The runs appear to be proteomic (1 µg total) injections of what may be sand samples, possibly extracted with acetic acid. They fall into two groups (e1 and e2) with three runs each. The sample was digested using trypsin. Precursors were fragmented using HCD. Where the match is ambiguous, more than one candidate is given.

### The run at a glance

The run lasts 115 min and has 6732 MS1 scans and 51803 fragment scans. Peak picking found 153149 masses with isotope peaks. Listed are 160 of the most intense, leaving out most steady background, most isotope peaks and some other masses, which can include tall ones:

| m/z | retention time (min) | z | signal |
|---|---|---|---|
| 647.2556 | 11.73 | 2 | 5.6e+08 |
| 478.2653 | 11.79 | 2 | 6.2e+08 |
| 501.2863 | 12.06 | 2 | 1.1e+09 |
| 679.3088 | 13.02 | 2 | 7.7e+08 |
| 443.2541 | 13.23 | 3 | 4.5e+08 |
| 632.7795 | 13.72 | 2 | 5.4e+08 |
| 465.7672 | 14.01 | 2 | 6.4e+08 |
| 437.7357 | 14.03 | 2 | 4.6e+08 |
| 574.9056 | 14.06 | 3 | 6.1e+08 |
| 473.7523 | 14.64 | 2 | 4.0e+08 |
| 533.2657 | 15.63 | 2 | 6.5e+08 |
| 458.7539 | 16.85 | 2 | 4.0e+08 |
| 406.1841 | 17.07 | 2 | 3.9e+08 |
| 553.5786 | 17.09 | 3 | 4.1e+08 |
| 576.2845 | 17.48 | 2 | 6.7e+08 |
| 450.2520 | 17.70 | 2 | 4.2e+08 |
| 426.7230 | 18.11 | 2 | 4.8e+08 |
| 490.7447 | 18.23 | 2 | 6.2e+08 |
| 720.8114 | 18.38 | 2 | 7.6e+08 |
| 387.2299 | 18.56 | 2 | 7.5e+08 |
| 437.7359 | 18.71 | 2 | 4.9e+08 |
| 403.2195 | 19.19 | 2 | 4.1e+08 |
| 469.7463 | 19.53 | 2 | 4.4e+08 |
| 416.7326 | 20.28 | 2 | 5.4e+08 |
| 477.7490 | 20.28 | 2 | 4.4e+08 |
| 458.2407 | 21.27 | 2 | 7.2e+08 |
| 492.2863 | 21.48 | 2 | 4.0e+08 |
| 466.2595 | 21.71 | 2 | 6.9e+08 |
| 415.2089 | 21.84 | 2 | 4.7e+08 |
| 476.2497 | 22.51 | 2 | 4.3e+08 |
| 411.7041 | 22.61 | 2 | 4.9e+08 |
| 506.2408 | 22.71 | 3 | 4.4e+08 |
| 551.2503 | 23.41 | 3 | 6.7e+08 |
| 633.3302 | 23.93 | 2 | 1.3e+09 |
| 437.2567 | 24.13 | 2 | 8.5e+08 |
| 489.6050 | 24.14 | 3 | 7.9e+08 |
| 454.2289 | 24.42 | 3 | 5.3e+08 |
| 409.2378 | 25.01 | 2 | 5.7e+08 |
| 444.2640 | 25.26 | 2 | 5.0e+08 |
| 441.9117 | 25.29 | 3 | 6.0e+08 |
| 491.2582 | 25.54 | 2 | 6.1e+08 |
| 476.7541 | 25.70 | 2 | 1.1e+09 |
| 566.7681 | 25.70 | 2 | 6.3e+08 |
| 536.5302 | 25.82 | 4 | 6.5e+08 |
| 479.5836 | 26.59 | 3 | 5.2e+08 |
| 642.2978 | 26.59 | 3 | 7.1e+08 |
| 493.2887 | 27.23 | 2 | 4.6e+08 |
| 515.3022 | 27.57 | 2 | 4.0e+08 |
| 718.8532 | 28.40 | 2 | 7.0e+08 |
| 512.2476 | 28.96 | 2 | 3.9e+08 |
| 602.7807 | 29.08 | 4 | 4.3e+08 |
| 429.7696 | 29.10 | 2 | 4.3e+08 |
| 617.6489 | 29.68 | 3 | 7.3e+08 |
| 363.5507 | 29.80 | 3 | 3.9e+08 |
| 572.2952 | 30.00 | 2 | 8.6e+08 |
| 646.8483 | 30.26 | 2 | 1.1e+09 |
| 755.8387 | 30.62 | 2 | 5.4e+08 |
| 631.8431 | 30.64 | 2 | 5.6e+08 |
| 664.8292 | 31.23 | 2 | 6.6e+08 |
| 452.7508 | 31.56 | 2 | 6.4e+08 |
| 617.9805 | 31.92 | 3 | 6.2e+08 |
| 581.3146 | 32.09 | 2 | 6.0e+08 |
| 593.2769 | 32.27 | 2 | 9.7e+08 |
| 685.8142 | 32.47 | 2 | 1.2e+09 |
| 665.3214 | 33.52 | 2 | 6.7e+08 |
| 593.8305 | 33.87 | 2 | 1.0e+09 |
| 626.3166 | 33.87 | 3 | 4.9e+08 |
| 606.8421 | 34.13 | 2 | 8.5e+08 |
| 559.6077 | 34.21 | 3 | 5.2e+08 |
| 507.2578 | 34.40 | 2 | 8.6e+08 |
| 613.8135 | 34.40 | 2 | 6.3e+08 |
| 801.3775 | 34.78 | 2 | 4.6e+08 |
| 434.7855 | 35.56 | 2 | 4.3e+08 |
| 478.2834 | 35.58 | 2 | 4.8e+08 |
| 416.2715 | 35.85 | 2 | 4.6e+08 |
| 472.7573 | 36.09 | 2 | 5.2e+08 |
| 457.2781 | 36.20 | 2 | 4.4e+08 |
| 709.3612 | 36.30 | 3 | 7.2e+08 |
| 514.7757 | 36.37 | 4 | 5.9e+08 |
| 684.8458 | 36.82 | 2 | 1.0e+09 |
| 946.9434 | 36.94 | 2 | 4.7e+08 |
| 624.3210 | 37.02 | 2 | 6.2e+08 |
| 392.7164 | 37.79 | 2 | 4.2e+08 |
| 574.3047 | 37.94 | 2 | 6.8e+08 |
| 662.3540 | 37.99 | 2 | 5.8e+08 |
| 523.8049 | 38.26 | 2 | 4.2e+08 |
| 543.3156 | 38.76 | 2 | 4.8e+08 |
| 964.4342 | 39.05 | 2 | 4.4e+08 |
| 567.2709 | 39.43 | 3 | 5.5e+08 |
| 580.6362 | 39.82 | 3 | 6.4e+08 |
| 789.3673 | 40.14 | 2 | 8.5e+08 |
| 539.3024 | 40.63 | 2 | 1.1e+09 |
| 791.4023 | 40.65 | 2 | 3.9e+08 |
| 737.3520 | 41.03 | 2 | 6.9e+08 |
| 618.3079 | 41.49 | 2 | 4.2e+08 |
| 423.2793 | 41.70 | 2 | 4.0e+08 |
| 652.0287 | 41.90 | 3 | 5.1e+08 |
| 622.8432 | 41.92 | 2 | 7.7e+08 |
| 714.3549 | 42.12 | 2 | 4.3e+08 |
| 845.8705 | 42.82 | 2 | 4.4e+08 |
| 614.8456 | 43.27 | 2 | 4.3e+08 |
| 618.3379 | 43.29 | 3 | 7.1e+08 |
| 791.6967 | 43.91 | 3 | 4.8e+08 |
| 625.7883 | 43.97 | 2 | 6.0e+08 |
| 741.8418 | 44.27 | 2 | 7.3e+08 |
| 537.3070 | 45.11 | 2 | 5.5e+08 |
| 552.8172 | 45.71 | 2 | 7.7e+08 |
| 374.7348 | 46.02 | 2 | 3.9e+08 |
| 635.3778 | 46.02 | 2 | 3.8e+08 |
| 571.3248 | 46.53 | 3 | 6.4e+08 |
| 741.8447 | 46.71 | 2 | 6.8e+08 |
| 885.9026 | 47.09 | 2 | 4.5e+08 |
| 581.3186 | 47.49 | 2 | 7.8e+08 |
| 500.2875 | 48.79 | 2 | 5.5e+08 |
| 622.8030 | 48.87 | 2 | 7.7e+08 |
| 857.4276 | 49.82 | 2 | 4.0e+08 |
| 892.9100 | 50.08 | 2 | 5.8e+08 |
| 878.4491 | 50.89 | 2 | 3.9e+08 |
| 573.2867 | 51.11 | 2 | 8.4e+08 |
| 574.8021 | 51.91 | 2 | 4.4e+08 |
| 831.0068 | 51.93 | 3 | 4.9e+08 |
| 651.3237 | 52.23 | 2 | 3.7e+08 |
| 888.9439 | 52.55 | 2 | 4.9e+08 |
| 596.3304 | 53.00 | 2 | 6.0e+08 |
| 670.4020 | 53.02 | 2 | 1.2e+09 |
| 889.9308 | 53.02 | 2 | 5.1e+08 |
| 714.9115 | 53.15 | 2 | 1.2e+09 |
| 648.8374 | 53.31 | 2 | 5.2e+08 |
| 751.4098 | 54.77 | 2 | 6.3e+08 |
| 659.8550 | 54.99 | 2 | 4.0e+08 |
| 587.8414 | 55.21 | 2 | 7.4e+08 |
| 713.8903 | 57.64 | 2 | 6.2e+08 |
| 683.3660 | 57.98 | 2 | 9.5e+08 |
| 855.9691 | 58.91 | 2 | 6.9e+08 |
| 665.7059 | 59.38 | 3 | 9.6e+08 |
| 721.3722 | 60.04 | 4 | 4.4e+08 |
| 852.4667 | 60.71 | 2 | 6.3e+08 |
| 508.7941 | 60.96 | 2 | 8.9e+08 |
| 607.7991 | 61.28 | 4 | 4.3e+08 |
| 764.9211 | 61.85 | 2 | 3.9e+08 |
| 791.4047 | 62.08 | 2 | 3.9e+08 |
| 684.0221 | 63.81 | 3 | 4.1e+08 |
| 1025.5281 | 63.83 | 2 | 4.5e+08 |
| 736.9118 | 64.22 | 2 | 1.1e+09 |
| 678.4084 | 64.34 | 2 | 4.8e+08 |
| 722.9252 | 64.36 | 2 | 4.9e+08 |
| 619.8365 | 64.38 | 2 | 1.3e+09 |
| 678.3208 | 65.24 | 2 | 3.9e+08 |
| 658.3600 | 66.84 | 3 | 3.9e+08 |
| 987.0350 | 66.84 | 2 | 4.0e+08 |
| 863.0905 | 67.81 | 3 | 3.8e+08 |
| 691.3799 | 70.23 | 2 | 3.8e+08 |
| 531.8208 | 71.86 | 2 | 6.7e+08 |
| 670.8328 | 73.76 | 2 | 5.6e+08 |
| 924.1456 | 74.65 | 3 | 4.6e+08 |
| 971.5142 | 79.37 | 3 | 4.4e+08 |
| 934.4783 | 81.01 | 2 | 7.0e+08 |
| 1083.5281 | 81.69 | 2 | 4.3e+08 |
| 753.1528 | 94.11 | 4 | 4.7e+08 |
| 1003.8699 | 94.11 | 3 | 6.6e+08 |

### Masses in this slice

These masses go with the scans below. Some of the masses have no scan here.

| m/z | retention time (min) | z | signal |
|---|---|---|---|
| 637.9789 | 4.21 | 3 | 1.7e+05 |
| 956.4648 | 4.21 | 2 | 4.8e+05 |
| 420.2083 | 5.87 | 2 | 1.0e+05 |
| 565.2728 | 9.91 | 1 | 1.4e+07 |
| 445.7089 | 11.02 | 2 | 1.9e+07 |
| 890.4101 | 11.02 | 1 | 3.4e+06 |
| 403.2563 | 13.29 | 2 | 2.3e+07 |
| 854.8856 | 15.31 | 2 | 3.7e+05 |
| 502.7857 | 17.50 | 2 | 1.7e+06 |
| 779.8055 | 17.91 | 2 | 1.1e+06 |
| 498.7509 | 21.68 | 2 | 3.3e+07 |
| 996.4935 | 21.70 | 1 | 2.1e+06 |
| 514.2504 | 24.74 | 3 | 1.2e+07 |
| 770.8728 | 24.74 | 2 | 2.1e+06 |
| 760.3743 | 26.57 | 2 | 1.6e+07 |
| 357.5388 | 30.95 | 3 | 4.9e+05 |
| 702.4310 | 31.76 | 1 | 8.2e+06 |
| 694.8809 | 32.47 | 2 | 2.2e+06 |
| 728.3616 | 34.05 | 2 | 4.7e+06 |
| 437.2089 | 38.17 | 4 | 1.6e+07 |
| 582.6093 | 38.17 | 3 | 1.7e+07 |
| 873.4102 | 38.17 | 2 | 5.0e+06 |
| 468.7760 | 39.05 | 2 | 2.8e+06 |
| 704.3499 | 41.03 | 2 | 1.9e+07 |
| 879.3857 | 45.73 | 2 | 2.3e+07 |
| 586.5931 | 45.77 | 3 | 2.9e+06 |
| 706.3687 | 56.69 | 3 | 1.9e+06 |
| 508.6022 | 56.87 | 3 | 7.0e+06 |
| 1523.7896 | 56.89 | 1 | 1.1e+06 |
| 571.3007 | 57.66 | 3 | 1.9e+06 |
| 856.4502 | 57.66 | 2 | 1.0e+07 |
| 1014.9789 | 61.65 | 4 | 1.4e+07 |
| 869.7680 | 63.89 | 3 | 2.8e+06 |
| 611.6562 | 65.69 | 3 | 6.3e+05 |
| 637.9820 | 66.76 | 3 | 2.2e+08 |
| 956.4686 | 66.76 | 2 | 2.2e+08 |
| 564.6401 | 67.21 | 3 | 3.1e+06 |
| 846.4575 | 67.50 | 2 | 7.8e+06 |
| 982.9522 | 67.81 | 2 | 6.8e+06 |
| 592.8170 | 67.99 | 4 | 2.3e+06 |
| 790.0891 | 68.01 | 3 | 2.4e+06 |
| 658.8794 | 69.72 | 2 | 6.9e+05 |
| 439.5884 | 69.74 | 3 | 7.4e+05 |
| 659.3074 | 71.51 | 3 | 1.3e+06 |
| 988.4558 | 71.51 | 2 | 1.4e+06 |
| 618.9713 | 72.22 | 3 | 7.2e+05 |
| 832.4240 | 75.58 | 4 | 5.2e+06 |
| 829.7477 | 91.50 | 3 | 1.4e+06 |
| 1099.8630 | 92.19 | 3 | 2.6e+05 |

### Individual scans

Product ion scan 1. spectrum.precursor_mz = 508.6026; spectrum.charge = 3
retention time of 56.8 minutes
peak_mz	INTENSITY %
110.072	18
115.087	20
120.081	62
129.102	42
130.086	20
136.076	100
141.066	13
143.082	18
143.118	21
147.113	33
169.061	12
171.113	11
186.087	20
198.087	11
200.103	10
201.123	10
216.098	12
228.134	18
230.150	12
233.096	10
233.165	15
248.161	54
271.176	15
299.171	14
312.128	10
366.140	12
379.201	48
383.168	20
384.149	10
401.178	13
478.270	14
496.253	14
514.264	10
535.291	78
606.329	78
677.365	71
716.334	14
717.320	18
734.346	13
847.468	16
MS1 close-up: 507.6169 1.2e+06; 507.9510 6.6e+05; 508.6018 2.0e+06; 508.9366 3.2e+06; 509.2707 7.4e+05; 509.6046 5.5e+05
Fragment annotation: 147.11 is y1, 248.16 is y2, 379.20 is y3, 478.27 is y4, 535.29 is y5, 606.33 is y6, 677.37 is y7, 847.47 is y9, 186.09 is b2, 401.18 is b4, 514.26 is b5, 734.35 is b7, 129.10 is y1-H2O, 130.09 is y1-NH3, 230.15 is y2-H2O, 169.06 is b2-NH3, 383.17 is b4-H2O, 384.15 is b4-NH3, 496.25 is b5-H2O, 716.33 is b7-H2O, 717.32 is b7-NH3, 115.09 is int. AA-CO, 143.08 is int. AA, 143.12 is int. GL-CO, 171.11 is int. GL, 198.09 is int. NT-H2O, 200.10 is int. AAG, 216.10 is int. NT, 228.13 is int. AGV, 233.10 is int. MT, 299.17 is int. AAGV, 136.08 is immonium Y
Sequence: ANNTIYGLAAGVMTK 99%

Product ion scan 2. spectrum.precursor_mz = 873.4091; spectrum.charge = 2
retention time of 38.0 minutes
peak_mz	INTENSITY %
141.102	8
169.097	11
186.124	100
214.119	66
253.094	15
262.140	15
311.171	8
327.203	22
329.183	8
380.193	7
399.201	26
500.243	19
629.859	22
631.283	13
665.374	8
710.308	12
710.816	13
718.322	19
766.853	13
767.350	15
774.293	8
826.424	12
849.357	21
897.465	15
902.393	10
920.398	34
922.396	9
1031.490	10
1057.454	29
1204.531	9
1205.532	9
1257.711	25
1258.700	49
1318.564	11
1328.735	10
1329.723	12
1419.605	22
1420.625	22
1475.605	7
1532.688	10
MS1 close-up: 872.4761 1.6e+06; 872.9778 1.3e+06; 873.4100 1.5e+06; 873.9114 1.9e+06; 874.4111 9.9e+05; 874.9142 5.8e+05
Fragment annotation: 262.14 is y2, 399.20 is y3, 500.24 is y4, 631.28 is y5, 718.32 is y6, 849.36 is y7, 920.40 is y8, 1057.45 is y9, 1204.53 is y10, 1318.56 is y11, 1419.61 is y12, 710.31 is y12^2, 1532.69 is y13, 766.85 is y13^2, 214.12 is b2, 327.20 is b3, 826.42 is b7, 897.47 is b8, 902.39 is y8-H2O, 186.12 is a2, 253.09 is int. HD, 311.17 is int. LTN-H2O, 329.18 is int. LTN, 710.82 is y12^2 M+1, 767.35 is y13^2 M+1, 1205.53 is y10 M+1
Sequence: NVLTNFHAMSMTHDK 99%

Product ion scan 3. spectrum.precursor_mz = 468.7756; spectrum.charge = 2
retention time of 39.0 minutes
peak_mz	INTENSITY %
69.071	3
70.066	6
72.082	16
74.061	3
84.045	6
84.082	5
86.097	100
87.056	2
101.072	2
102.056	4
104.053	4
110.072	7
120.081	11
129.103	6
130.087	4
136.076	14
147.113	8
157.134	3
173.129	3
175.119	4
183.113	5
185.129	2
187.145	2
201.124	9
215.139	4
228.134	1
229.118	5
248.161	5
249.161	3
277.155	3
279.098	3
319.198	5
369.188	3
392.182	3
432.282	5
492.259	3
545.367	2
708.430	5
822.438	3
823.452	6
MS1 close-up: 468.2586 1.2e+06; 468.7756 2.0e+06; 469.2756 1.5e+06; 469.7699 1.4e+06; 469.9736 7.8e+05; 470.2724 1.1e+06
Fragment annotation: 147.11 is y1, 248.16 is y2, 319.20 is y3, 432.28 is y4, 545.37 is y5, 708.43 is y6, 823.45 is y7, 229.12 is b2, 392.18 is b3, 129.10 is y1-H2O, 130.09 is y1-NH3, 201.12 is a2, 157.13 is int. LA-CO, 185.13 is int. LA, 249.16 is int. YL-CO, 277.16 is int. YL, 279.10 is int. DY, 74.06 is immonium T, 84.08 is immonium K-NH3, 86.10 is immonium L/I, 136.08 is immonium Y
Sequence: LDYLLATK 99%

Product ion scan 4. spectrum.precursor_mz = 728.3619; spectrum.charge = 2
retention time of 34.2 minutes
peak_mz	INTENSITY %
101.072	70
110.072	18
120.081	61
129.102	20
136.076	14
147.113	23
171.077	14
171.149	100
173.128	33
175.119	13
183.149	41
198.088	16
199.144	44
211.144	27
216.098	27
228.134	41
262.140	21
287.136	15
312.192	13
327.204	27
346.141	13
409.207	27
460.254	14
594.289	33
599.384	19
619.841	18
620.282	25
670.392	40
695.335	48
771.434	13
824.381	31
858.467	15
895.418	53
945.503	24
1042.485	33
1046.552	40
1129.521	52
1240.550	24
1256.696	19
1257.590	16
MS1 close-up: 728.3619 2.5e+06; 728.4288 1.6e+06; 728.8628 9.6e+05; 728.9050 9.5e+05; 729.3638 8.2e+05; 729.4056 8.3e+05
Fragment annotation: 147.11 is y1, 262.14 is y2, 409.21 is y3, 594.29 is y5, 695.34 is y6, 824.38 is y7, 895.42 is y8, 1042.49 is y9, 1129.52 is y10, 199.14 is b2, 327.20 is b3, 129.10 is y1-H2O, 1240.55 is y11-NH3, 620.28 is y11-H2O^2, 171.15 is a2, 198.09 is int. QS-H2O, 216.10 is int. QS, 228.13 is int. VQ, 287.14 is int. TGQ, 101.07 is immonium Q, 120.08 is immonium F
Sequence: VVQSFAETGQFDK 99%

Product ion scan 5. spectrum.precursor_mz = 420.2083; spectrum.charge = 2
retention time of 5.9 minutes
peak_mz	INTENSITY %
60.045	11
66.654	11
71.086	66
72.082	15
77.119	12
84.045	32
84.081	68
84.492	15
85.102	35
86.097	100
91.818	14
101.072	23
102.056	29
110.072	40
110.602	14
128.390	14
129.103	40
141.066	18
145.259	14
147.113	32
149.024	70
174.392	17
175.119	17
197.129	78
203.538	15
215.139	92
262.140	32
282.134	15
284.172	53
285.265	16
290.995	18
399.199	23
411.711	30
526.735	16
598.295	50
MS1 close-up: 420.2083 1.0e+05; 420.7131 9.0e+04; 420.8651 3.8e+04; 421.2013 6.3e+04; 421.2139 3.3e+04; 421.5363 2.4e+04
Fragment annotation: no ion series assigned
Sequence: unidentified

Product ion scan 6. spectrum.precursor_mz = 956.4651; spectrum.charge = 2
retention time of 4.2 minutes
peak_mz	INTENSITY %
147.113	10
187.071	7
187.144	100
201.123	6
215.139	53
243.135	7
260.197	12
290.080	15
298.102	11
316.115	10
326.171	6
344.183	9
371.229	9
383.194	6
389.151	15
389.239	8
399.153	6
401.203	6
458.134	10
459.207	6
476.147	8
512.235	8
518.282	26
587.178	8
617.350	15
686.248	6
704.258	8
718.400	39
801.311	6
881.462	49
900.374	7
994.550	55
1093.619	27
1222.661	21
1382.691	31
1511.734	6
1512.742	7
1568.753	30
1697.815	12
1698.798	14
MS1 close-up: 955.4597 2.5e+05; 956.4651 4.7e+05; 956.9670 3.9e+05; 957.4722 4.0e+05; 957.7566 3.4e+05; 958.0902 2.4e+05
Fragment annotation: 147.11 is y1, 260.20 is y2, 389.24 is y3, 518.28 is y4, 617.35 is y5, 718.40 is y6, 881.46 is y7, 994.55 is y8, 1093.62 is y9, 1222.66 is y10, 1382.69 is y11, 1511.73 is y12, 1568.75 is y13, 1697.82 is y14, 215.14 is b2, 344.18 is b3, 401.20 is b4, 371.23 is y3-H2O, 326.17 is b3-H2O, 383.19 is b4-H2O, 512.24 is b5-H2O, 801.31 is b7-H2O, 900.37 is b8-H2O, 187.14 is a2, 187.07 is int. EG, 201.12 is int. TV, 243.14 is int. LE, 290.08 is int. EC(cam), 298.10 is int. EGE-H2O, 316.12 is int. EGE, 389.15 is int. C(cam)EV, 459.21 is int. TVEE, 476.15 is int. EGEC(cam), 1512.74 is y12 M+1
Sequence: TLEGEC(cam)EVLYTVEEIK 99%

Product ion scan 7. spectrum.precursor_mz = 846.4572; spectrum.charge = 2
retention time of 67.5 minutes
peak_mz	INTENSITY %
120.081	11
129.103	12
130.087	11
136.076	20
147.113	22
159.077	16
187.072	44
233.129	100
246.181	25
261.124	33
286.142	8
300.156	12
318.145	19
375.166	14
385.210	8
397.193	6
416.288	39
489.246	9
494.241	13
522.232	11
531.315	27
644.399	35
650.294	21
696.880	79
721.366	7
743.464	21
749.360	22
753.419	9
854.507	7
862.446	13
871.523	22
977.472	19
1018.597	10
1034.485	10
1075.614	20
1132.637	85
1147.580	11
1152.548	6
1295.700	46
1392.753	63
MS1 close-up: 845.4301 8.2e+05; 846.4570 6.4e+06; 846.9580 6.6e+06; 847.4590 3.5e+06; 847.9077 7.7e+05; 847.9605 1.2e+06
Fragment annotation: 147.11 is y1, 246.18 is y2, 416.29 is y4, 531.32 is y5, 644.40 is y6, 743.46 is y7, 871.52 is y8, 1018.60 is y9, 1075.61 is y10, 1132.64 is y11, 1295.70 is y12, 1392.75 is y13, 696.88 is y13^2, 753.42 is y14^2, 187.07 is b2, 300.16 is b3, 129.10 is y1-H2O, 130.09 is y1-NH3, 159.08 is a2, 233.13 is int. PY-CO, 261.12 is int. PY, 286.14 is int. IDG, 318.15 is int. PYG, 375.17 is int. PYGG, 385.21 is int. VIDG, 522.23 is int. PYGGF, 650.29 is int. PYGGFQ, 120.08 is immonium F, 136.08 is immonium Y
Sequence: GEIPYGGFQVIDGIVK 99%

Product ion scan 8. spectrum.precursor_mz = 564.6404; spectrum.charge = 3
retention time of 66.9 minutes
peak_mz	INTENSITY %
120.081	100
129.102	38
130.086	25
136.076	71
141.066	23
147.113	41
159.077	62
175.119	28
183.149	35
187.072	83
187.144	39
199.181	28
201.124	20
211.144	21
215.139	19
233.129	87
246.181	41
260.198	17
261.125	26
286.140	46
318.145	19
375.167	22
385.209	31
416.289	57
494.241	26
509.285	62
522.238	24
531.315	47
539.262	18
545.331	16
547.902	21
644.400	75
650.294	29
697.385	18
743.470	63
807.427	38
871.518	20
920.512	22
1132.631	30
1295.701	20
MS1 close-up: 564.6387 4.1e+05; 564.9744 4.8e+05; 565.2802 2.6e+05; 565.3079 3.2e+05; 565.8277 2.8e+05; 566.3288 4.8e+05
The same neutral mass as scan 7, at another charge. Shared peaks include that scan's y2, y4, y5, y6, y7, y8, y11 and y12.
Fragment annotation: 147.11 is y1, 246.18 is y2, 416.29 is y4, 531.32 is y5, 644.40 is y6, 743.47 is y7, 871.52 is y8, 1132.63 is y11, 1295.70 is y12, 187.07 is b2, 129.10 is y1-H2O, 130.09 is y1-NH3, 159.08 is a2, 183.15 is int. IP-CO, 211.14 is int. IP, 233.13 is int. PY-CO, 261.13 is int. PY, 286.14 is int. IDG, 318.15 is int. PYG, 375.17 is int. PYGG, 385.21 is int. VIDG, 522.24 is int. PYGGF, 650.29 is int. PYGGFQ, 120.08 is immonium F, 136.08 is immonium Y
Sequence: GEIPYGGFQVIDGIVK 99%

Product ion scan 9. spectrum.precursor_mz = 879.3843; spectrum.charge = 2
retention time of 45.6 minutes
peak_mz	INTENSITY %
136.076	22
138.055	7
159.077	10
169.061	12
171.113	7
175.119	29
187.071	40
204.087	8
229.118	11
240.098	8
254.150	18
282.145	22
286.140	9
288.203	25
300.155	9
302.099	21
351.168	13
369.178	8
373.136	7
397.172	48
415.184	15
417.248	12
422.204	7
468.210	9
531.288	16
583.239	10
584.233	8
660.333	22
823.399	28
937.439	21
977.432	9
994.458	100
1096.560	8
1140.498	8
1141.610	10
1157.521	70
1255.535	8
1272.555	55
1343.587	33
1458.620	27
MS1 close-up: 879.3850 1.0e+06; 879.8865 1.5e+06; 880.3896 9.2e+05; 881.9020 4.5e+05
Fragment annotation: 175.12 is y1, 288.20 is y2, 417.25 is y3, 531.29 is y4, 660.33 is y5, 823.40 is y6, 937.44 is y7, 994.46 is y8, 1157.52 is y9, 1272.56 is y10, 1343.59 is y11, 1458.62 is y12, 187.07 is b2, 300.16 is b3, 415.18 is b4, 977.43 is y8-NH3, 1140.50 is y9-NH3, 1255.54 is y10-NH3, 169.06 is b2-H2O, 282.15 is b3-H2O, 397.17 is b4-H2O, 468.21 is b5-H2O, 583.24 is b6-H2O, 159.08 is a2, 171.11 is int. GL, 229.12 is int. LD, 286.14 is int. GLD, 302.10 is int. DAD, 373.14 is int. ENE, 136.08 is immonium Y
Sequence: EGLDADYGNYENEIR 99%

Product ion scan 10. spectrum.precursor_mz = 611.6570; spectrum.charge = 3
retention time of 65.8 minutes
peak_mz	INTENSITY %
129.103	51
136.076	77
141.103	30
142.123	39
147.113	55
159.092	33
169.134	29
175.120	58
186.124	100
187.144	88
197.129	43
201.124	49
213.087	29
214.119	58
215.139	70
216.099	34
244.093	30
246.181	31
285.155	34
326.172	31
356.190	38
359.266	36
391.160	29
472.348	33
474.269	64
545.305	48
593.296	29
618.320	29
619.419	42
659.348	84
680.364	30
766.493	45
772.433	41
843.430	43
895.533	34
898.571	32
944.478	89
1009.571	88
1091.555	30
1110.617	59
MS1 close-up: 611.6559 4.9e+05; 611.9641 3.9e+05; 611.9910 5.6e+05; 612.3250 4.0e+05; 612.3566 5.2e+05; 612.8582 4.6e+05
Fragment annotation: 175.12 is y1, 474.27 is y4, 545.31 is y5, 659.35 is y6, 772.43 is y7, 944.48 is y9, 1091.56 is y10, 214.12 is b2, 285.16 is b3, 356.19 is b4, 186.12 is a2
Sequence: NVAALTATFGDLNAAVER 99%

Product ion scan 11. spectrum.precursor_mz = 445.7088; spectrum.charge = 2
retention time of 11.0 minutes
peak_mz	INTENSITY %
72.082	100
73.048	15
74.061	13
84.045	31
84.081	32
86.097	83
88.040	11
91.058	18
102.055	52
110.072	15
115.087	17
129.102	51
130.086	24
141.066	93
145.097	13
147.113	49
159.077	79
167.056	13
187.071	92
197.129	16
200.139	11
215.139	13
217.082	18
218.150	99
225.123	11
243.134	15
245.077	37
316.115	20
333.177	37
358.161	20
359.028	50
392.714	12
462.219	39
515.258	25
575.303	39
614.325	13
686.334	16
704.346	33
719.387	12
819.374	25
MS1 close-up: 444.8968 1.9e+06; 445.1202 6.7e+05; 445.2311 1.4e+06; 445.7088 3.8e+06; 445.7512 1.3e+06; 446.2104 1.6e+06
Fragment annotation: 147.11 is y1, 218.15 is y2, 333.18 is y3, 462.22 is y4, 575.30 is y5, 704.35 is y6, 819.37 is y7, 187.07 is b2, 316.12 is b3, 129.10 is y1-H2O, 130.09 is y1-NH3, 200.14 is y2-H2O, 686.33 is y6-H2O, 159.08 is a2, 215.14 is int. EL-CO, 217.08 is int. DE-CO, 225.12 is int. EL-H2O, 243.13 is int. EL, 245.08 is int. DE, 358.16 is int. DEL, 84.05 is immonium E-H2O, 84.08 is immonium K-NH3, 86.10 is immonium L/I, 88.04 is immonium D, 102.06 is immonium E
Sequence: ADELEDAK 99%

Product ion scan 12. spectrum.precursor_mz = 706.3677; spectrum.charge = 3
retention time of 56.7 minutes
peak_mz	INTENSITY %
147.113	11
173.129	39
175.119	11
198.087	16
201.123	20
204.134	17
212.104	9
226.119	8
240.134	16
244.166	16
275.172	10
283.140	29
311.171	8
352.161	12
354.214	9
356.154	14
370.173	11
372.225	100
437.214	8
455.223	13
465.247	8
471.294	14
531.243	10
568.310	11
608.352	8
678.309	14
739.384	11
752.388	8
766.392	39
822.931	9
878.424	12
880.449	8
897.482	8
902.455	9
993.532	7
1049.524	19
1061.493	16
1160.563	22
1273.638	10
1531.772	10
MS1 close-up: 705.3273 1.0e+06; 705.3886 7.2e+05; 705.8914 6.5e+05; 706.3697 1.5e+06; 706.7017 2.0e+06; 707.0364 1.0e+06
Fragment annotation: 147.11 is y1, 204.13 is y2, 275.17 is y3, 372.23 is y4, 471.29 is y5, 608.35 is y6, 902.46 is y8, 1049.52 is y9, 1531.77 is y14, 766.39 is y14^2, 822.93 is y15^2, 354.21 is y4-H2O, 198.09 is b3-H2O, 356.15 is b5-H2O, 455.22 is b6-H2O, 568.31 is b7-H2O, 173.13 is int. TV-CO, 201.12 is int. TV, 226.12 is int. PAG, 283.14 is int. PGQ, 370.17 is int. PGQS
Sequence: GSAGTVLPGQSIFYMHVPAGK 99%

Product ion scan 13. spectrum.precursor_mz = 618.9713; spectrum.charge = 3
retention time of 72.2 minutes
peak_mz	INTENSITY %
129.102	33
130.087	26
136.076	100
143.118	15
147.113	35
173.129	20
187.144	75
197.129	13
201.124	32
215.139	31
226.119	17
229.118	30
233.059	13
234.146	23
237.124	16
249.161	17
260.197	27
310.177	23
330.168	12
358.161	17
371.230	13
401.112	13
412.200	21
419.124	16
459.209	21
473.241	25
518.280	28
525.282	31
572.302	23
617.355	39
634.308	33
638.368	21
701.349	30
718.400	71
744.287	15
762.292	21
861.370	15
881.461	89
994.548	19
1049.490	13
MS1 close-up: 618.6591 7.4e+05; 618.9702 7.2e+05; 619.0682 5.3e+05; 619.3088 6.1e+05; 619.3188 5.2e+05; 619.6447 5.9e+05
Compared with scan 6, this peptide measures about 57.02 Da lighter. Shared peaks include scan 6's b2, y1, y2, y4, y5, y6, y7 and y8.
Fragment annotation: 147.11 is y1, 260.20 is y2, 518.28 is y4, 617.36 is y5, 718.40 is y6, 881.46 is y7, 994.55 is y8, 215.14 is b2, 762.29 is b7, 861.37 is b8, 129.10 is y1-H2O, 130.09 is y1-NH3, 371.23 is y3-H2O, 197.13 is b2-H2O, 744.29 is b7-H2O, 187.14 is a2, 173.13 is int. TV-CO, 201.12 is int. TV, 229.12 is int. EV, 233.06 is int. EC, 330.17 is int. TVE, 358.16 is int. VEE, 419.12 is int. EGEC, 459.21 is int. TVEE, 136.08 is immonium Y
Sequence: TLEGECEVLYTVEEIK 99%

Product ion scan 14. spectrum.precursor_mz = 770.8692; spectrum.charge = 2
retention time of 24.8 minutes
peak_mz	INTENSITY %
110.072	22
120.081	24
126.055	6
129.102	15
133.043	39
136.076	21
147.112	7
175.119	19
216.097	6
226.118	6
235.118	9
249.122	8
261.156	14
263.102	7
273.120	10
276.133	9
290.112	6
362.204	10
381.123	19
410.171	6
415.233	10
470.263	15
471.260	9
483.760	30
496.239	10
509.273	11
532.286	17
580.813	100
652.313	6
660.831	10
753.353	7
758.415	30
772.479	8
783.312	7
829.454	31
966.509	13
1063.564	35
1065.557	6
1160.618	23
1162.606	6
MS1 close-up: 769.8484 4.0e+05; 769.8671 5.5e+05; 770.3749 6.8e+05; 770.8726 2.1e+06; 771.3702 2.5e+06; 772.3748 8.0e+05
Fragment annotation: 175.12 is y1, 758.42 is y8, 829.45 is y9, 415.23 is y9^2, 966.51 is y10, 483.76 is y10^2, 1063.56 is y11, 532.29 is y11^2, 1160.62 is y12, 580.81 is y12^2, 660.83 is y13^2, 381.12 is b3, 652.31 is y13-NH3^2, 235.12 is int. PH, 110.07 is immonium H, 133.04 is immonium C(cam), 136.08 is immonium Y
Sequence: YGC(cam)PPHAGGGIGLER 99%

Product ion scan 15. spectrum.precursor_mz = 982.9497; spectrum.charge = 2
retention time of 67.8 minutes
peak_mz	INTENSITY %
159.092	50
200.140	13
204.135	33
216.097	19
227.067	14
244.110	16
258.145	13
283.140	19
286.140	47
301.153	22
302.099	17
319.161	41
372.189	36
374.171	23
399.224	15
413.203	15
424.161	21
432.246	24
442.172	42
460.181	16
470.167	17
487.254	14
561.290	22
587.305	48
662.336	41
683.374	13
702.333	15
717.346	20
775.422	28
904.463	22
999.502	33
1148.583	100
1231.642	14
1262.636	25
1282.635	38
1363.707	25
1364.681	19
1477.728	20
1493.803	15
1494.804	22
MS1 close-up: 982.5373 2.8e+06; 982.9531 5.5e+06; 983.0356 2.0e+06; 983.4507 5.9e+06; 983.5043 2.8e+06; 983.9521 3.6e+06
Fragment annotation: 204.14 is y2, 319.16 is y3, 432.25 is y4, 561.29 is y5, 662.34 is y6, 775.42 is y7, 904.46 is y8, 1148.58 is y10, 1262.64 is y11, 1477.73 is y13, 302.10 is b3, 301.15 is y3-H2O, 227.07 is b2-H2O, 470.17 is b4-H2O, 216.10 is int. NT, 244.11 is int. GW, 286.14 is int. IDG, 374.17 is int. PFE, 487.25 is int. PFEL, 717.35 is int. PFELTE, 159.09 is immonium W
Sequence: EDGWNTNPFELTEIDGK 99%

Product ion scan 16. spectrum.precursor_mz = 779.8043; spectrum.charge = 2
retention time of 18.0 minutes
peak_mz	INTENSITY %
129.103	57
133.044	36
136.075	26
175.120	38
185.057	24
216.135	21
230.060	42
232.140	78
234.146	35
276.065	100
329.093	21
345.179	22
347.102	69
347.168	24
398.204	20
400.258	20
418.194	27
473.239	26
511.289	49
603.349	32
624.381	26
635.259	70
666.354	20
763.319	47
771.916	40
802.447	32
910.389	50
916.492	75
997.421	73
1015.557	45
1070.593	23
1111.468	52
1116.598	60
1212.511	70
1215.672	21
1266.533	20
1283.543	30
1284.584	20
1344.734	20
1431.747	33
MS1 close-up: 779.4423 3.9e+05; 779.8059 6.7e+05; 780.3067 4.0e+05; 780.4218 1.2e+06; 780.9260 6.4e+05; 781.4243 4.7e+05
Fragment annotation: 175.12 is y1, 232.14 is y2, 347.17 is y3, 635.26 is y5, 763.32 is y6, 910.39 is y7, 997.42 is y8, 1111.47 is y9, 1212.51 is y10, 1283.54 is y11, 276.07 is b2, 347.10 is b3, 1266.53 is y11-NH3, 329.09 is b3-H2O, 133.04 is a1
Sequence: C(cam)DATNSFQC(cam)QDGR 99%
Probable co-eluting peptide: KSEVTVNAQLQQSK, charge 2, m/z 780.42; its peaks: 216.14 is b2, 234.15 is y2, 345.18 is b3, 603.35 is y5, 802.45 is y7, 916.49 is y8, 1015.56 is y9, 1070.59 is b10, 1116.60 is y10, 1215.67 is y11, 1431.75 is y13

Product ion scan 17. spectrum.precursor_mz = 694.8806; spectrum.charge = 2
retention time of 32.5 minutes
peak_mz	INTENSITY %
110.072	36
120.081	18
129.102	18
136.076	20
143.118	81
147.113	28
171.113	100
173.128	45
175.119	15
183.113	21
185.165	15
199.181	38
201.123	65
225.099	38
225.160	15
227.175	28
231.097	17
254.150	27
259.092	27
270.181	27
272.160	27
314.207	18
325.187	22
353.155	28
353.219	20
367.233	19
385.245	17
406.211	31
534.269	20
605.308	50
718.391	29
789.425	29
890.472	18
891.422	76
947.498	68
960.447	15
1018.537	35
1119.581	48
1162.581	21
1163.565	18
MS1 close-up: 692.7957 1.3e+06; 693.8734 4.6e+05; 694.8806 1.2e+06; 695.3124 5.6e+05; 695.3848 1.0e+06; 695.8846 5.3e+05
Fragment annotation: 147.11 is y1, 406.21 is y3, 534.27 is y4, 605.31 is y5, 718.39 is y6, 789.43 is y7, 890.47 is y8, 947.50 is y9, 1018.54 is y10, 1119.58 is y11, 171.11 is b2, 270.18 is b3, 129.10 is y1-H2O, 353.22 is b4-H2O, 143.12 is a2, 173.13 is int. VT-CO, 183.11 is int. VT-H2O, 201.12 is int. VT, 254.15 is int. VTA-H2O, 272.16 is int. VTA
Sequence: AVVTAGTAIAQC(cam)VK 99%

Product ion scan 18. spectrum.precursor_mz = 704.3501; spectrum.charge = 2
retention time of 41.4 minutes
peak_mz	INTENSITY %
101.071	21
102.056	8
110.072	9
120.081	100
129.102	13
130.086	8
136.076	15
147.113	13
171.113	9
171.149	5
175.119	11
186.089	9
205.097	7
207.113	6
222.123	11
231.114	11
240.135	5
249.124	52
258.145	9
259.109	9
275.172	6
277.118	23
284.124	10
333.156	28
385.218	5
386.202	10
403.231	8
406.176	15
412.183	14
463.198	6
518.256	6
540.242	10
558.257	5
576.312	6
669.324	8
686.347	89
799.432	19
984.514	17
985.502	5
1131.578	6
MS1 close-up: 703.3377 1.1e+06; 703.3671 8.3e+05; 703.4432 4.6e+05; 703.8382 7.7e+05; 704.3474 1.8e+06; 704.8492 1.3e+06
Fragment annotation: 147.11 is y1, 275.17 is y2, 403.23 is y3, 518.26 is y4, 686.35 is y6, 799.43 is y7, 984.51 is y9, 1131.58 is y10, 277.12 is b2, 129.10 is y1-H2O, 130.09 is y1-NH3, 258.15 is y2-NH3, 385.22 is y3-H2O, 386.20 is y3-NH3, 669.32 is y6-NH3, 259.11 is b2-H2O, 406.18 is b3-H2O, 463.20 is b4-H2O, 102.06 is a1, 249.12 is a2, 186.09 is int. GQ, 205.10 is int. FG, 284.12 is int. PAD, 333.16 is int. FGQ, 412.18 is int. PADQ, 540.24 is int. PADQQ, 101.07 is immonium Q, 120.08 is immonium F
Sequence: EFFGQLPADQQK 99%

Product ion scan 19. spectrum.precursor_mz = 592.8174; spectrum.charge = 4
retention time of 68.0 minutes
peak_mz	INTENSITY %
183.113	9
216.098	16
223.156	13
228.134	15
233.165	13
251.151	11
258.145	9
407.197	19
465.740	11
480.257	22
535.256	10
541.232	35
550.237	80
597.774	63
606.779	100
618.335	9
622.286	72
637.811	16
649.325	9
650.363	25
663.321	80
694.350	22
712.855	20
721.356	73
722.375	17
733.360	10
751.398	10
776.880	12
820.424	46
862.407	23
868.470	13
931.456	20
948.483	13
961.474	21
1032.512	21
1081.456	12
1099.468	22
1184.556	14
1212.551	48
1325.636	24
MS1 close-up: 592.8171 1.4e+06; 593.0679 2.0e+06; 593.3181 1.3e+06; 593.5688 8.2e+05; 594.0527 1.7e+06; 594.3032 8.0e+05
Fragment annotation: 618.34 is y4, 733.36 is y5, 862.41 is y6, 961.47 is y7, 1032.51 is y8, 637.81 is y10^2, 694.35 is y11^2, 251.15 is b2, 480.26 is b5, 650.36 is b7, 868.47 is b9, 223.16 is a2
Sequence: HIATGLGAFLLNQAVEDEWRK 99%
Probable co-eluting peptide: MMHTRPEESLLVQVVSQMEK, charge 4, m/z 593.80; its peaks: 407.20 is y3, 535.26 is y4, 622.29 is y5, 721.36 is y6, 820.42 is y7, 948.48 is y8, 1099.47 is b9, 1212.55 is b10, 1325.64 is b11

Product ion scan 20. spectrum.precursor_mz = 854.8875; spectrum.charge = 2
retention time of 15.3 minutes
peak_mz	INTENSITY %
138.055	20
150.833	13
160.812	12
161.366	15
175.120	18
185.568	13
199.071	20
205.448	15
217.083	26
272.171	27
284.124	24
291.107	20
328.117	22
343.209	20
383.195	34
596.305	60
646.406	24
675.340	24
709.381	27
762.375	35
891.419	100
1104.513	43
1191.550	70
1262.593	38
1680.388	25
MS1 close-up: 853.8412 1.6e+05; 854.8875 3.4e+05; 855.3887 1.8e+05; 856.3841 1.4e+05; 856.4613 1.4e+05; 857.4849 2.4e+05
Fragment annotation: 175.12 is y1, 272.17 is y2, 343.21 is y3, 675.34 is y7, 762.38 is y8, 891.42 is y9, 1104.51 is y11, 1191.55 is y12, 1262.59 is y13, 217.08 is b2, 199.07 is b2-H2O, 328.12 is b3-H2O
Sequence: DTETASNVESGSSTAPR 99%

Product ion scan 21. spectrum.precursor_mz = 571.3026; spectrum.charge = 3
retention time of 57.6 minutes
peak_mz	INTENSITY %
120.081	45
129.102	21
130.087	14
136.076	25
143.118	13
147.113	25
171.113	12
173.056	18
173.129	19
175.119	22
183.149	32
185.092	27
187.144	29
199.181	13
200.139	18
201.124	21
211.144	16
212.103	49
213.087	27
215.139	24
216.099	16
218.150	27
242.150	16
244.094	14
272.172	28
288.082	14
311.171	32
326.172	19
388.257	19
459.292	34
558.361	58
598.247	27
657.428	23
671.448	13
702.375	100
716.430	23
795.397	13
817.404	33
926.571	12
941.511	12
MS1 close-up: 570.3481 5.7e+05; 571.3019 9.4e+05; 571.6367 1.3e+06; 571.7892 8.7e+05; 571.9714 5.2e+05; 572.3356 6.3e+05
Fragment annotation: 147.11 is y1, 218.15 is y2, 388.26 is y4, 459.29 is y5, 558.36 is y6, 657.43 is y7, 173.06 is b2, 288.08 is b3, 598.25 is b6, 129.10 is y1-H2O, 130.09 is y1-NH3, 200.14 is y2-H2O, 201.12 is y2-NH3, 242.15 is int. AGI, 311.17 is int. PNV
Sequence: DGDPNVLTNEVVAGIAK 99%

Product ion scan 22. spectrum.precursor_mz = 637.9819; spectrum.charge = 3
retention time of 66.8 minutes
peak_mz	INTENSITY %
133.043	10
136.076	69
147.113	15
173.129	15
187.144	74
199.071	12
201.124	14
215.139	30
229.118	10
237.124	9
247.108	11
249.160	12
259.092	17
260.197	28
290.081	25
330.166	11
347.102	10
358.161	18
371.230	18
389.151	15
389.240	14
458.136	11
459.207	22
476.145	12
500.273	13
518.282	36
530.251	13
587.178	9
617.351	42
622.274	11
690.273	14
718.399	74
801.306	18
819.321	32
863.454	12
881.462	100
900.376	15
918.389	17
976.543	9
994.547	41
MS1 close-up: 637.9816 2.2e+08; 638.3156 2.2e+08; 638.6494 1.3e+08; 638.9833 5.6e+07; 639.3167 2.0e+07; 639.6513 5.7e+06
The same neutral mass as scan 6, in a different charge state, but 63 min later. Recurring here: scan 6's y1, y2, y3, y4, y5, y6, y7 and y8.
Fragment annotation: 147.11 is y1, 260.20 is y2, 389.24 is y3, 518.28 is y4, 617.35 is y5, 718.40 is y6, 881.46 is y7, 994.55 is y8, 215.14 is b2, 530.25 is b5, 690.27 is b6, 819.32 is b7, 918.39 is b8, 371.23 is y3-H2O, 500.27 is y4-H2O, 863.45 is y7-H2O, 976.54 is y8-H2O, 801.31 is b7-H2O, 900.38 is b8-H2O, 187.14 is a2, 173.13 is int. TV-CO, 201.12 is int. TV, 229.12 is int. EV, 259.09 is int. EE, 290.08 is int. EC(cam), 330.17 is int. TVE, 347.10 is int. GEC(cam), 358.16 is int. VEE, 389.15 is int. C(cam)EV, 459.21 is int. TVEE, 476.15 is int. EGEC(cam), 133.04 is immonium C(cam), 136.08 is immonium Y
Sequence: TLEGEC(cam)EVLYTVEEIK 99%

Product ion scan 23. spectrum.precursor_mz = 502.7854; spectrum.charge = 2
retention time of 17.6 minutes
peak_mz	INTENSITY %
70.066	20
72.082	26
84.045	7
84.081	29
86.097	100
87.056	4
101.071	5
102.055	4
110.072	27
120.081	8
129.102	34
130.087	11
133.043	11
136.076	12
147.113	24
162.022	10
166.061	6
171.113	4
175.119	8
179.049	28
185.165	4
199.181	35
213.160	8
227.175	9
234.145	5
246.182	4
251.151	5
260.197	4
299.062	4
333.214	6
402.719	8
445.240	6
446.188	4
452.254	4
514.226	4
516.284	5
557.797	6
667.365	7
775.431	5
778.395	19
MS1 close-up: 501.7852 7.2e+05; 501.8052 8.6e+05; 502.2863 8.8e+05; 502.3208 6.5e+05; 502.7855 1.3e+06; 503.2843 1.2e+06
Fragment annotation: 147.11 is y1, 234.15 is y2, 333.21 is y3, 778.40 is y8, 227.18 is b2, 129.10 is y1-H2O, 130.09 is y1-NH3, 199.18 is a2, 72.08 is immonium V, 84.08 is immonium K-NH3, 86.10 is immonium L/I
Sequence: IISSDGVVSK 90%

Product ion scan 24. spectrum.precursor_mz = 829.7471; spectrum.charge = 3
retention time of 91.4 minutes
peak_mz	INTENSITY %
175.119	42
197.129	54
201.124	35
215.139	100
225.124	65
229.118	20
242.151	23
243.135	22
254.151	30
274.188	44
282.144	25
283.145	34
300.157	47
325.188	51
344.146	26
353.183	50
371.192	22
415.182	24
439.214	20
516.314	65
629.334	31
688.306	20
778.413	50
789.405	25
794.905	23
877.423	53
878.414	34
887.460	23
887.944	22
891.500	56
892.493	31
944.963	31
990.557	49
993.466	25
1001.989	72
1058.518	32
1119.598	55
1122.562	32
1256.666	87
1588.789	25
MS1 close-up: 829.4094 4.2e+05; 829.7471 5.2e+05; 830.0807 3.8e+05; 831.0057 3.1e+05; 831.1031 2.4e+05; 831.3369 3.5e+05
Fragment annotation: 175.12 is y1, 274.19 is y2, 516.31 is y4, 778.41 is y6, 891.50 is y7, 990.56 is y8, 1119.60 is y9, 1256.67 is y10, 1588.79 is y13, 794.91 is y13^2, 1001.99 is y17^2, 1058.52 is y18^2, 1122.56 is y20^2, 243.14 is b2, 300.16 is b3, 371.19 is b4, 993.47 is y17-NH3^2, 225.12 is b2-H2O, 282.14 is b3-H2O, 353.18 is b4-H2O, 215.14 is a2, 201.12 is int. ID-CO, 229.12 is int. ID, 242.15 is int. LGA, 344.15 is int. IDD, 415.18 is int. AIDD
Sequence: ELGAIDDIASNMHEVLFDIEVR with an M+1 precursor 99%

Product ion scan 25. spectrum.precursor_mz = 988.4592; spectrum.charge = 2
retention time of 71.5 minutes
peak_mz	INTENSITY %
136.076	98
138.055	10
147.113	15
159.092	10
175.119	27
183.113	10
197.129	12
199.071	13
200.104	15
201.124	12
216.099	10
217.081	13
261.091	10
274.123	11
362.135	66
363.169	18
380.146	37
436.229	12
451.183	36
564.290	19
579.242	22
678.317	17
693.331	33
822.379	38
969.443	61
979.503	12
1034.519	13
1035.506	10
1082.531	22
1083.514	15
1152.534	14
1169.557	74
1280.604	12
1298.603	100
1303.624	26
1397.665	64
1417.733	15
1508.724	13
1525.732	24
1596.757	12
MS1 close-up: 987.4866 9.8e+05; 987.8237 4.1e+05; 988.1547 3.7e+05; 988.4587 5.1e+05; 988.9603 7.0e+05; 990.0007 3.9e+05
Fragment annotation: 175.12 is y1, 436.23 is y3, 564.29 is y4, 693.33 is y5, 822.38 is y6, 969.44 is y7, 1082.53 is y8, 1169.56 is y9, 1298.60 is y10, 1397.67 is y11, 1525.73 is y12, 1596.76 is y13, 217.08 is b2, 380.15 is b3, 451.18 is b4, 579.24 is b5, 678.32 is b6, 1152.53 is y9-NH3, 1280.60 is y10-H2O, 1508.72 is y12-NH3, 199.07 is b2-H2O, 362.14 is b3-H2O, 183.11 is int. SL-H2O, 200.10 is int. AQ, 201.12 is int. SL, 363.17 is int. YAQ, 136.08 is immonium Y
Sequence: DTYAQVESLFEEQNFR 99%

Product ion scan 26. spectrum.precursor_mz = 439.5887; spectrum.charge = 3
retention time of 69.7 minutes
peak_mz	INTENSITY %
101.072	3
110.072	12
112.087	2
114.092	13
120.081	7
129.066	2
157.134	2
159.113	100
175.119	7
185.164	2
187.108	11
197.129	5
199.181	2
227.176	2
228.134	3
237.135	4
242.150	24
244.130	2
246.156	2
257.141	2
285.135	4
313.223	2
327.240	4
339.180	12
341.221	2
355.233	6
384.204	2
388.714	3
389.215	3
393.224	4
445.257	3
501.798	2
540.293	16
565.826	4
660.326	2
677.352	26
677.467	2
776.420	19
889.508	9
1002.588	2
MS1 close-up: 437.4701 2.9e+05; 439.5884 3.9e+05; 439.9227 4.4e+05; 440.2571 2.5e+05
Fragment annotation: 175.12 is y1, 246.16 is y2, 393.22 is y3, 540.29 is y4, 677.35 is y5, 339.18 is y5^2, 776.42 is y6, 388.71 is y6^2, 889.51 is y7, 445.26 is y7^2, 1002.59 is y8, 501.80 is y8^2, 565.83 is y10^2, 187.11 is b2, 244.13 is b3, 660.33 is y5-NH3, 159.11 is a2, 101.07 is int. GA-CO, 129.07 is int. GA, 199.18 is int. LL-CO, 227.18 is int. LL, 228.13 is int. VGA, 237.14 is int. VH, 242.15 is int. GAL, 257.14 is int. HF-CO, 285.14 is int. HF, 341.22 is int. VGAL, 355.23 is int. GALL, 384.20 is int. VHF, 110.07 is immonium H, 112.09 is immonium R-NH3, 120.08 is immonium F
Sequence: SVGALLVHFFAR 99%

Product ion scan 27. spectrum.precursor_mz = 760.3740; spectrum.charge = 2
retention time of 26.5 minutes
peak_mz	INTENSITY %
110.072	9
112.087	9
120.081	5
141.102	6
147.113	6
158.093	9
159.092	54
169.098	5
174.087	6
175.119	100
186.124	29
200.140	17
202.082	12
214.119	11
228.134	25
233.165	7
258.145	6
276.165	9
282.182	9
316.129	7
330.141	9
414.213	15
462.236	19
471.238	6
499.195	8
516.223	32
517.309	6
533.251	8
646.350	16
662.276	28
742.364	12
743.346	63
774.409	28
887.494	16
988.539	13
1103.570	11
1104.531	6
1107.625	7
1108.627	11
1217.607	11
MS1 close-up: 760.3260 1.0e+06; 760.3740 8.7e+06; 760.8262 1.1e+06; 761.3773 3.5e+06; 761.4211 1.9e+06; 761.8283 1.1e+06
Fragment annotation: 175.12 is y1, 276.17 is y2, 517.31 is y4, 646.35 is y5, 774.41 is y6, 887.49 is y7, 988.54 is y8, 1103.57 is y9, 1217.61 is y10, 202.08 is b2, 158.09 is y1-NH3, 174.09 is a2, 112.09 is immonium R-NH3
Sequence: NSTNDTIQEQITR 99%

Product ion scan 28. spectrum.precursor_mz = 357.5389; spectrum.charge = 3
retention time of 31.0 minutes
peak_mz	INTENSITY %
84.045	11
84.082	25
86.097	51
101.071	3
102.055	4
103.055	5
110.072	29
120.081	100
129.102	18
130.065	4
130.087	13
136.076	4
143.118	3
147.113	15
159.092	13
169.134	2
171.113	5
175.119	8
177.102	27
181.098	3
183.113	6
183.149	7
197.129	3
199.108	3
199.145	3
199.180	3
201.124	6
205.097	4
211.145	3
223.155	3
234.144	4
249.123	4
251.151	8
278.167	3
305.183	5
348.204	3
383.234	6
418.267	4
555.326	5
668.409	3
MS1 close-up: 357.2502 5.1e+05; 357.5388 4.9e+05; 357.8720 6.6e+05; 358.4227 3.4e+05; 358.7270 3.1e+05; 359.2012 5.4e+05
Fragment annotation: 147.11 is y1, 234.14 is y2, 305.18 is y3, 418.27 is y4, 555.33 is y5, 278.17 is y5^2, 668.41 is y6, 383.23 is y7^2, 205.10 is b2, 129.10 is y1-H2O, 130.09 is y1-NH3, 201.12 is y4-NH3^2, 177.10 is a2, 171.11 is int. TP-CO, 181.10 is int. TP-H2O, 183.15 is int. PL-CO, 199.11 is int. TP, 211.15 is int. PL, 223.16 is int. LH-CO, 249.12 is int. FT, 251.15 is int. LH, 348.20 is int. PLH, 84.08 is immonium K-NH3, 86.10 is immonium L/I, 110.07 is immonium H, 120.08 is immonium F
Sequence: GFTPLHLASK 99%

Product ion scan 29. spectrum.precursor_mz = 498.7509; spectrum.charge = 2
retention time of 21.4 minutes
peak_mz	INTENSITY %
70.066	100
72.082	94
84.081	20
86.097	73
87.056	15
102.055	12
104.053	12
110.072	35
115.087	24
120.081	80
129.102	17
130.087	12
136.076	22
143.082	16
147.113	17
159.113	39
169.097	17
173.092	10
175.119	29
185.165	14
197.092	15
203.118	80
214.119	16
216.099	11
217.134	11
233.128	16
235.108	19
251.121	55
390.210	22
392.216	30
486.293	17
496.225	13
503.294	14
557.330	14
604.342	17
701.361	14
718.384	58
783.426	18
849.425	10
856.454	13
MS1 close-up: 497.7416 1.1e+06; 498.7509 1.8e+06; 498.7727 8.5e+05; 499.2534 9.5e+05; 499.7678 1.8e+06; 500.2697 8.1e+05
Fragment annotation: 175.12 is y1, 390.21 is y3, 503.29 is y4, 604.34 is y5, 718.38 is y6, 849.43 is y7, 701.36 is y6-NH3, 251.12 is a2, 86.10 is immonium L/I, 87.06 is immonium N, 104.05 is immonium M, 120.08 is immonium F
Sequence: FMNTISQR 99%

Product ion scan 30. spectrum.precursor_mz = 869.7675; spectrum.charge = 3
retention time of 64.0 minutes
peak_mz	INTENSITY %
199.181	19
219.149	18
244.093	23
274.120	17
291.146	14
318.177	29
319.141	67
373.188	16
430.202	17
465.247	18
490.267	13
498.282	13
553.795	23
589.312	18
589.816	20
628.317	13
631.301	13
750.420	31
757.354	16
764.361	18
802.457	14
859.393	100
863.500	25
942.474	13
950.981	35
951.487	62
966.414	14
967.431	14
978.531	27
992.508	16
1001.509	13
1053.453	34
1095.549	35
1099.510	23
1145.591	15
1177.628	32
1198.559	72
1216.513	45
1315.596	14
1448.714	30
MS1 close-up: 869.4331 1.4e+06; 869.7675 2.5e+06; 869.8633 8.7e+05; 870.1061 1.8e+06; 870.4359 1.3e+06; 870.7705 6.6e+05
Fragment annotation: 318.18 is y3, 465.25 is y4, 628.32 is y5, 757.35 is y6, 1099.51 is y9, 1448.71 is y12, 950.98 is y17^2, 1001.51 is y18^2, 1095.55 is y20^2, 319.14 is b3, 942.47 is y17-NH3^2, 992.51 is y18-H2O^2, 291.15 is a3, 951.49 is y17^2 M+1
Sequence: GNFVTSTPAQGVHLVNIDEYFGNK 90%

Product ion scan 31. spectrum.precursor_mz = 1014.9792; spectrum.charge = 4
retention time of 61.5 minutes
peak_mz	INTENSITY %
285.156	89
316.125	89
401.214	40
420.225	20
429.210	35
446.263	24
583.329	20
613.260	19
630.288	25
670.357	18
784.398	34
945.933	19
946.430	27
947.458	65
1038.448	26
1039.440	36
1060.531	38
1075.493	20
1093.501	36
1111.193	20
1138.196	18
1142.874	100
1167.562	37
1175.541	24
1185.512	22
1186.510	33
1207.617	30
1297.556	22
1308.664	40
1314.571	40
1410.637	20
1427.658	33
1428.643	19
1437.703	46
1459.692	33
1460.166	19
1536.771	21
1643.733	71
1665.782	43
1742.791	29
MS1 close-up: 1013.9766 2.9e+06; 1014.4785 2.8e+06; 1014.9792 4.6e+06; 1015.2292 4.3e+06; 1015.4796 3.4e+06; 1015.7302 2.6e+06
Fragment annotation: 446.26 is y4, 583.33 is y5, 670.36 is y6, 784.40 is y7, 947.46 is y8, 1060.53 is y9, 1207.62 is y10, 1308.66 is y11, 1437.70 is y12, 1536.77 is y13, 1167.56 is y21^2, 1142.87 is y31^3, 316.13 is b4, 429.21 is b5, 630.29 is b7, 1075.49 is b21^2, 613.26 is b7-NH3, 1038.45 is b20-NH3^2, 401.21 is a5, 285.16 is int. GIN
Sequence: NSGGINSPPDSIVMESHPSWGQGGQVETFLYNSHGIEK with an M+1 precursor 90%

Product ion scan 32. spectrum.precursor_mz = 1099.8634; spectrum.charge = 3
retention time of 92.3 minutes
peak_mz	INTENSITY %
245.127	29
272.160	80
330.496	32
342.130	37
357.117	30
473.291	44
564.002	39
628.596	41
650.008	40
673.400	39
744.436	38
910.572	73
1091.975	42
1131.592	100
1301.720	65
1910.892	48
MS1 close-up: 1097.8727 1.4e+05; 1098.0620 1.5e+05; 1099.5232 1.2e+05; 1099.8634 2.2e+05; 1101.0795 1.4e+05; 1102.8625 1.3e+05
Fragment annotation: 473.29 is y4, 673.40 is y6, 744.44 is y7, 1131.59 is y10, 1301.72 is y12, 272.16 is int. LAS, 342.13 is int. PDE
Sequence: C(cam)SNLC(cam)TEIIEYSAPDEIAVC(cam)NLASIALNR with an M+1 precursor 60%

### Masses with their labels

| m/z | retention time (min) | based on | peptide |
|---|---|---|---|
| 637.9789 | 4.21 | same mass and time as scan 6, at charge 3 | TLEGEC(cam)EVLYTVEEIK |
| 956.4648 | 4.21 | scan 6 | TLEGEC(cam)EVLYTVEEIK |
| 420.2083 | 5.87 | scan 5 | unlabelled |
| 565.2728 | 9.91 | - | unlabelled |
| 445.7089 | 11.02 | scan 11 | ADELEDAK |
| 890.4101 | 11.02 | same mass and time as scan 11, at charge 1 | ADELEDAK |
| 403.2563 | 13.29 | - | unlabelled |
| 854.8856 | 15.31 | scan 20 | DTETASNVESGSSTAPR |
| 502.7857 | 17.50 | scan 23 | IISSDGVVSK |
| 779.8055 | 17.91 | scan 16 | C(cam)DATNSFQC(cam)QDGR |
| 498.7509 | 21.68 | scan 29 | FMNTISQR |
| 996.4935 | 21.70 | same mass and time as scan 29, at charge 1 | FMNTISQR |
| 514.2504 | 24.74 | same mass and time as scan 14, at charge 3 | YGC(cam)PPHAGGGIGLER |
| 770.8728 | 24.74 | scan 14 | YGC(cam)PPHAGGGIGLER |
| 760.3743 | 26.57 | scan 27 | NSTNDTIQEQITR |
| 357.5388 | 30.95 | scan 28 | GFTPLHLASK |
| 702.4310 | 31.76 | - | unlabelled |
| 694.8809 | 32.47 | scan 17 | AVVTAGTAIAQC(cam)VK |
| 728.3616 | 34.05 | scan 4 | VVQSFAETGQFDK |
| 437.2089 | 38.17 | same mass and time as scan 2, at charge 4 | NVLTNFHAMSMTHDK |
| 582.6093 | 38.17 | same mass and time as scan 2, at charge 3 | NVLTNFHAMSMTHDK |
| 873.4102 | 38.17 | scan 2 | NVLTNFHAMSMTHDK |
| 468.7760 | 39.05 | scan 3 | LDYLLATK |
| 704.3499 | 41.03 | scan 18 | EFFGQLPADQQK |
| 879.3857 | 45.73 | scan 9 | EGLDADYGNYENEIR |
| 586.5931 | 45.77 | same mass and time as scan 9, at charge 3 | EGLDADYGNYENEIR |
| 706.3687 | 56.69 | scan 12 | GSAGTVLPGQSIFYMHVPAGK |
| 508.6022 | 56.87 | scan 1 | ANNTIYGLAAGVMTK |
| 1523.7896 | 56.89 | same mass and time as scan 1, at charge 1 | ANNTIYGLAAGVMTK |
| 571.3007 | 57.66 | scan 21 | DGDPNVLTNEVVAGIAK |
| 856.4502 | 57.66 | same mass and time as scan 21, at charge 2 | DGDPNVLTNEVVAGIAK |
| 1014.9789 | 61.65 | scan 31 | NSGGINSPPDSIVMESHPSWGQGGQVETFLYNSHGIEK with an M+1 precursor |
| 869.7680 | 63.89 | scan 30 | GNFVTSTPAQGVHLVNIDEYFGNK |
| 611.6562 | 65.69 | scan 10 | NVAALTATFGDLNAAVER |
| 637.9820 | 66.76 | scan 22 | TLEGEC(cam)EVLYTVEEIK |
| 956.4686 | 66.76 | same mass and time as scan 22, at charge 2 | TLEGEC(cam)EVLYTVEEIK |
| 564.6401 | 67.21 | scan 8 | GEIPYGGFQVIDGIVK |
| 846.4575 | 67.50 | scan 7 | GEIPYGGFQVIDGIVK |
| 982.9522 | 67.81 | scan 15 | EDGWNTNPFELTEIDGK |
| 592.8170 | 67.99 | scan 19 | HIATGLGAFLLNQAVEDEWRK |
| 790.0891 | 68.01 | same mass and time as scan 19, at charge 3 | HIATGLGAFLLNQAVEDEWRK |
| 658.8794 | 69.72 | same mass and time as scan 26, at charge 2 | SVGALLVHFFAR |
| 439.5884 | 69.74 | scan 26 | SVGALLVHFFAR |
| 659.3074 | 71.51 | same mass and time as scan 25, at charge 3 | DTYAQVESLFEEQNFR |
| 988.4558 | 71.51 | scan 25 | DTYAQVESLFEEQNFR |
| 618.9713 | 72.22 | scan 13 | TLEGECEVLYTVEEIK |
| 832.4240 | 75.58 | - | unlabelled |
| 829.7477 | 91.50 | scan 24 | ELGAIDDIASNMHEVLFDIEVR with an M+1 precursor |
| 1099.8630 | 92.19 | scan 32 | C(cam)SNLC(cam)TEIIEYSAPDEIAVC(cam)NLASIALNR with an M+1 precursor (uncertain) |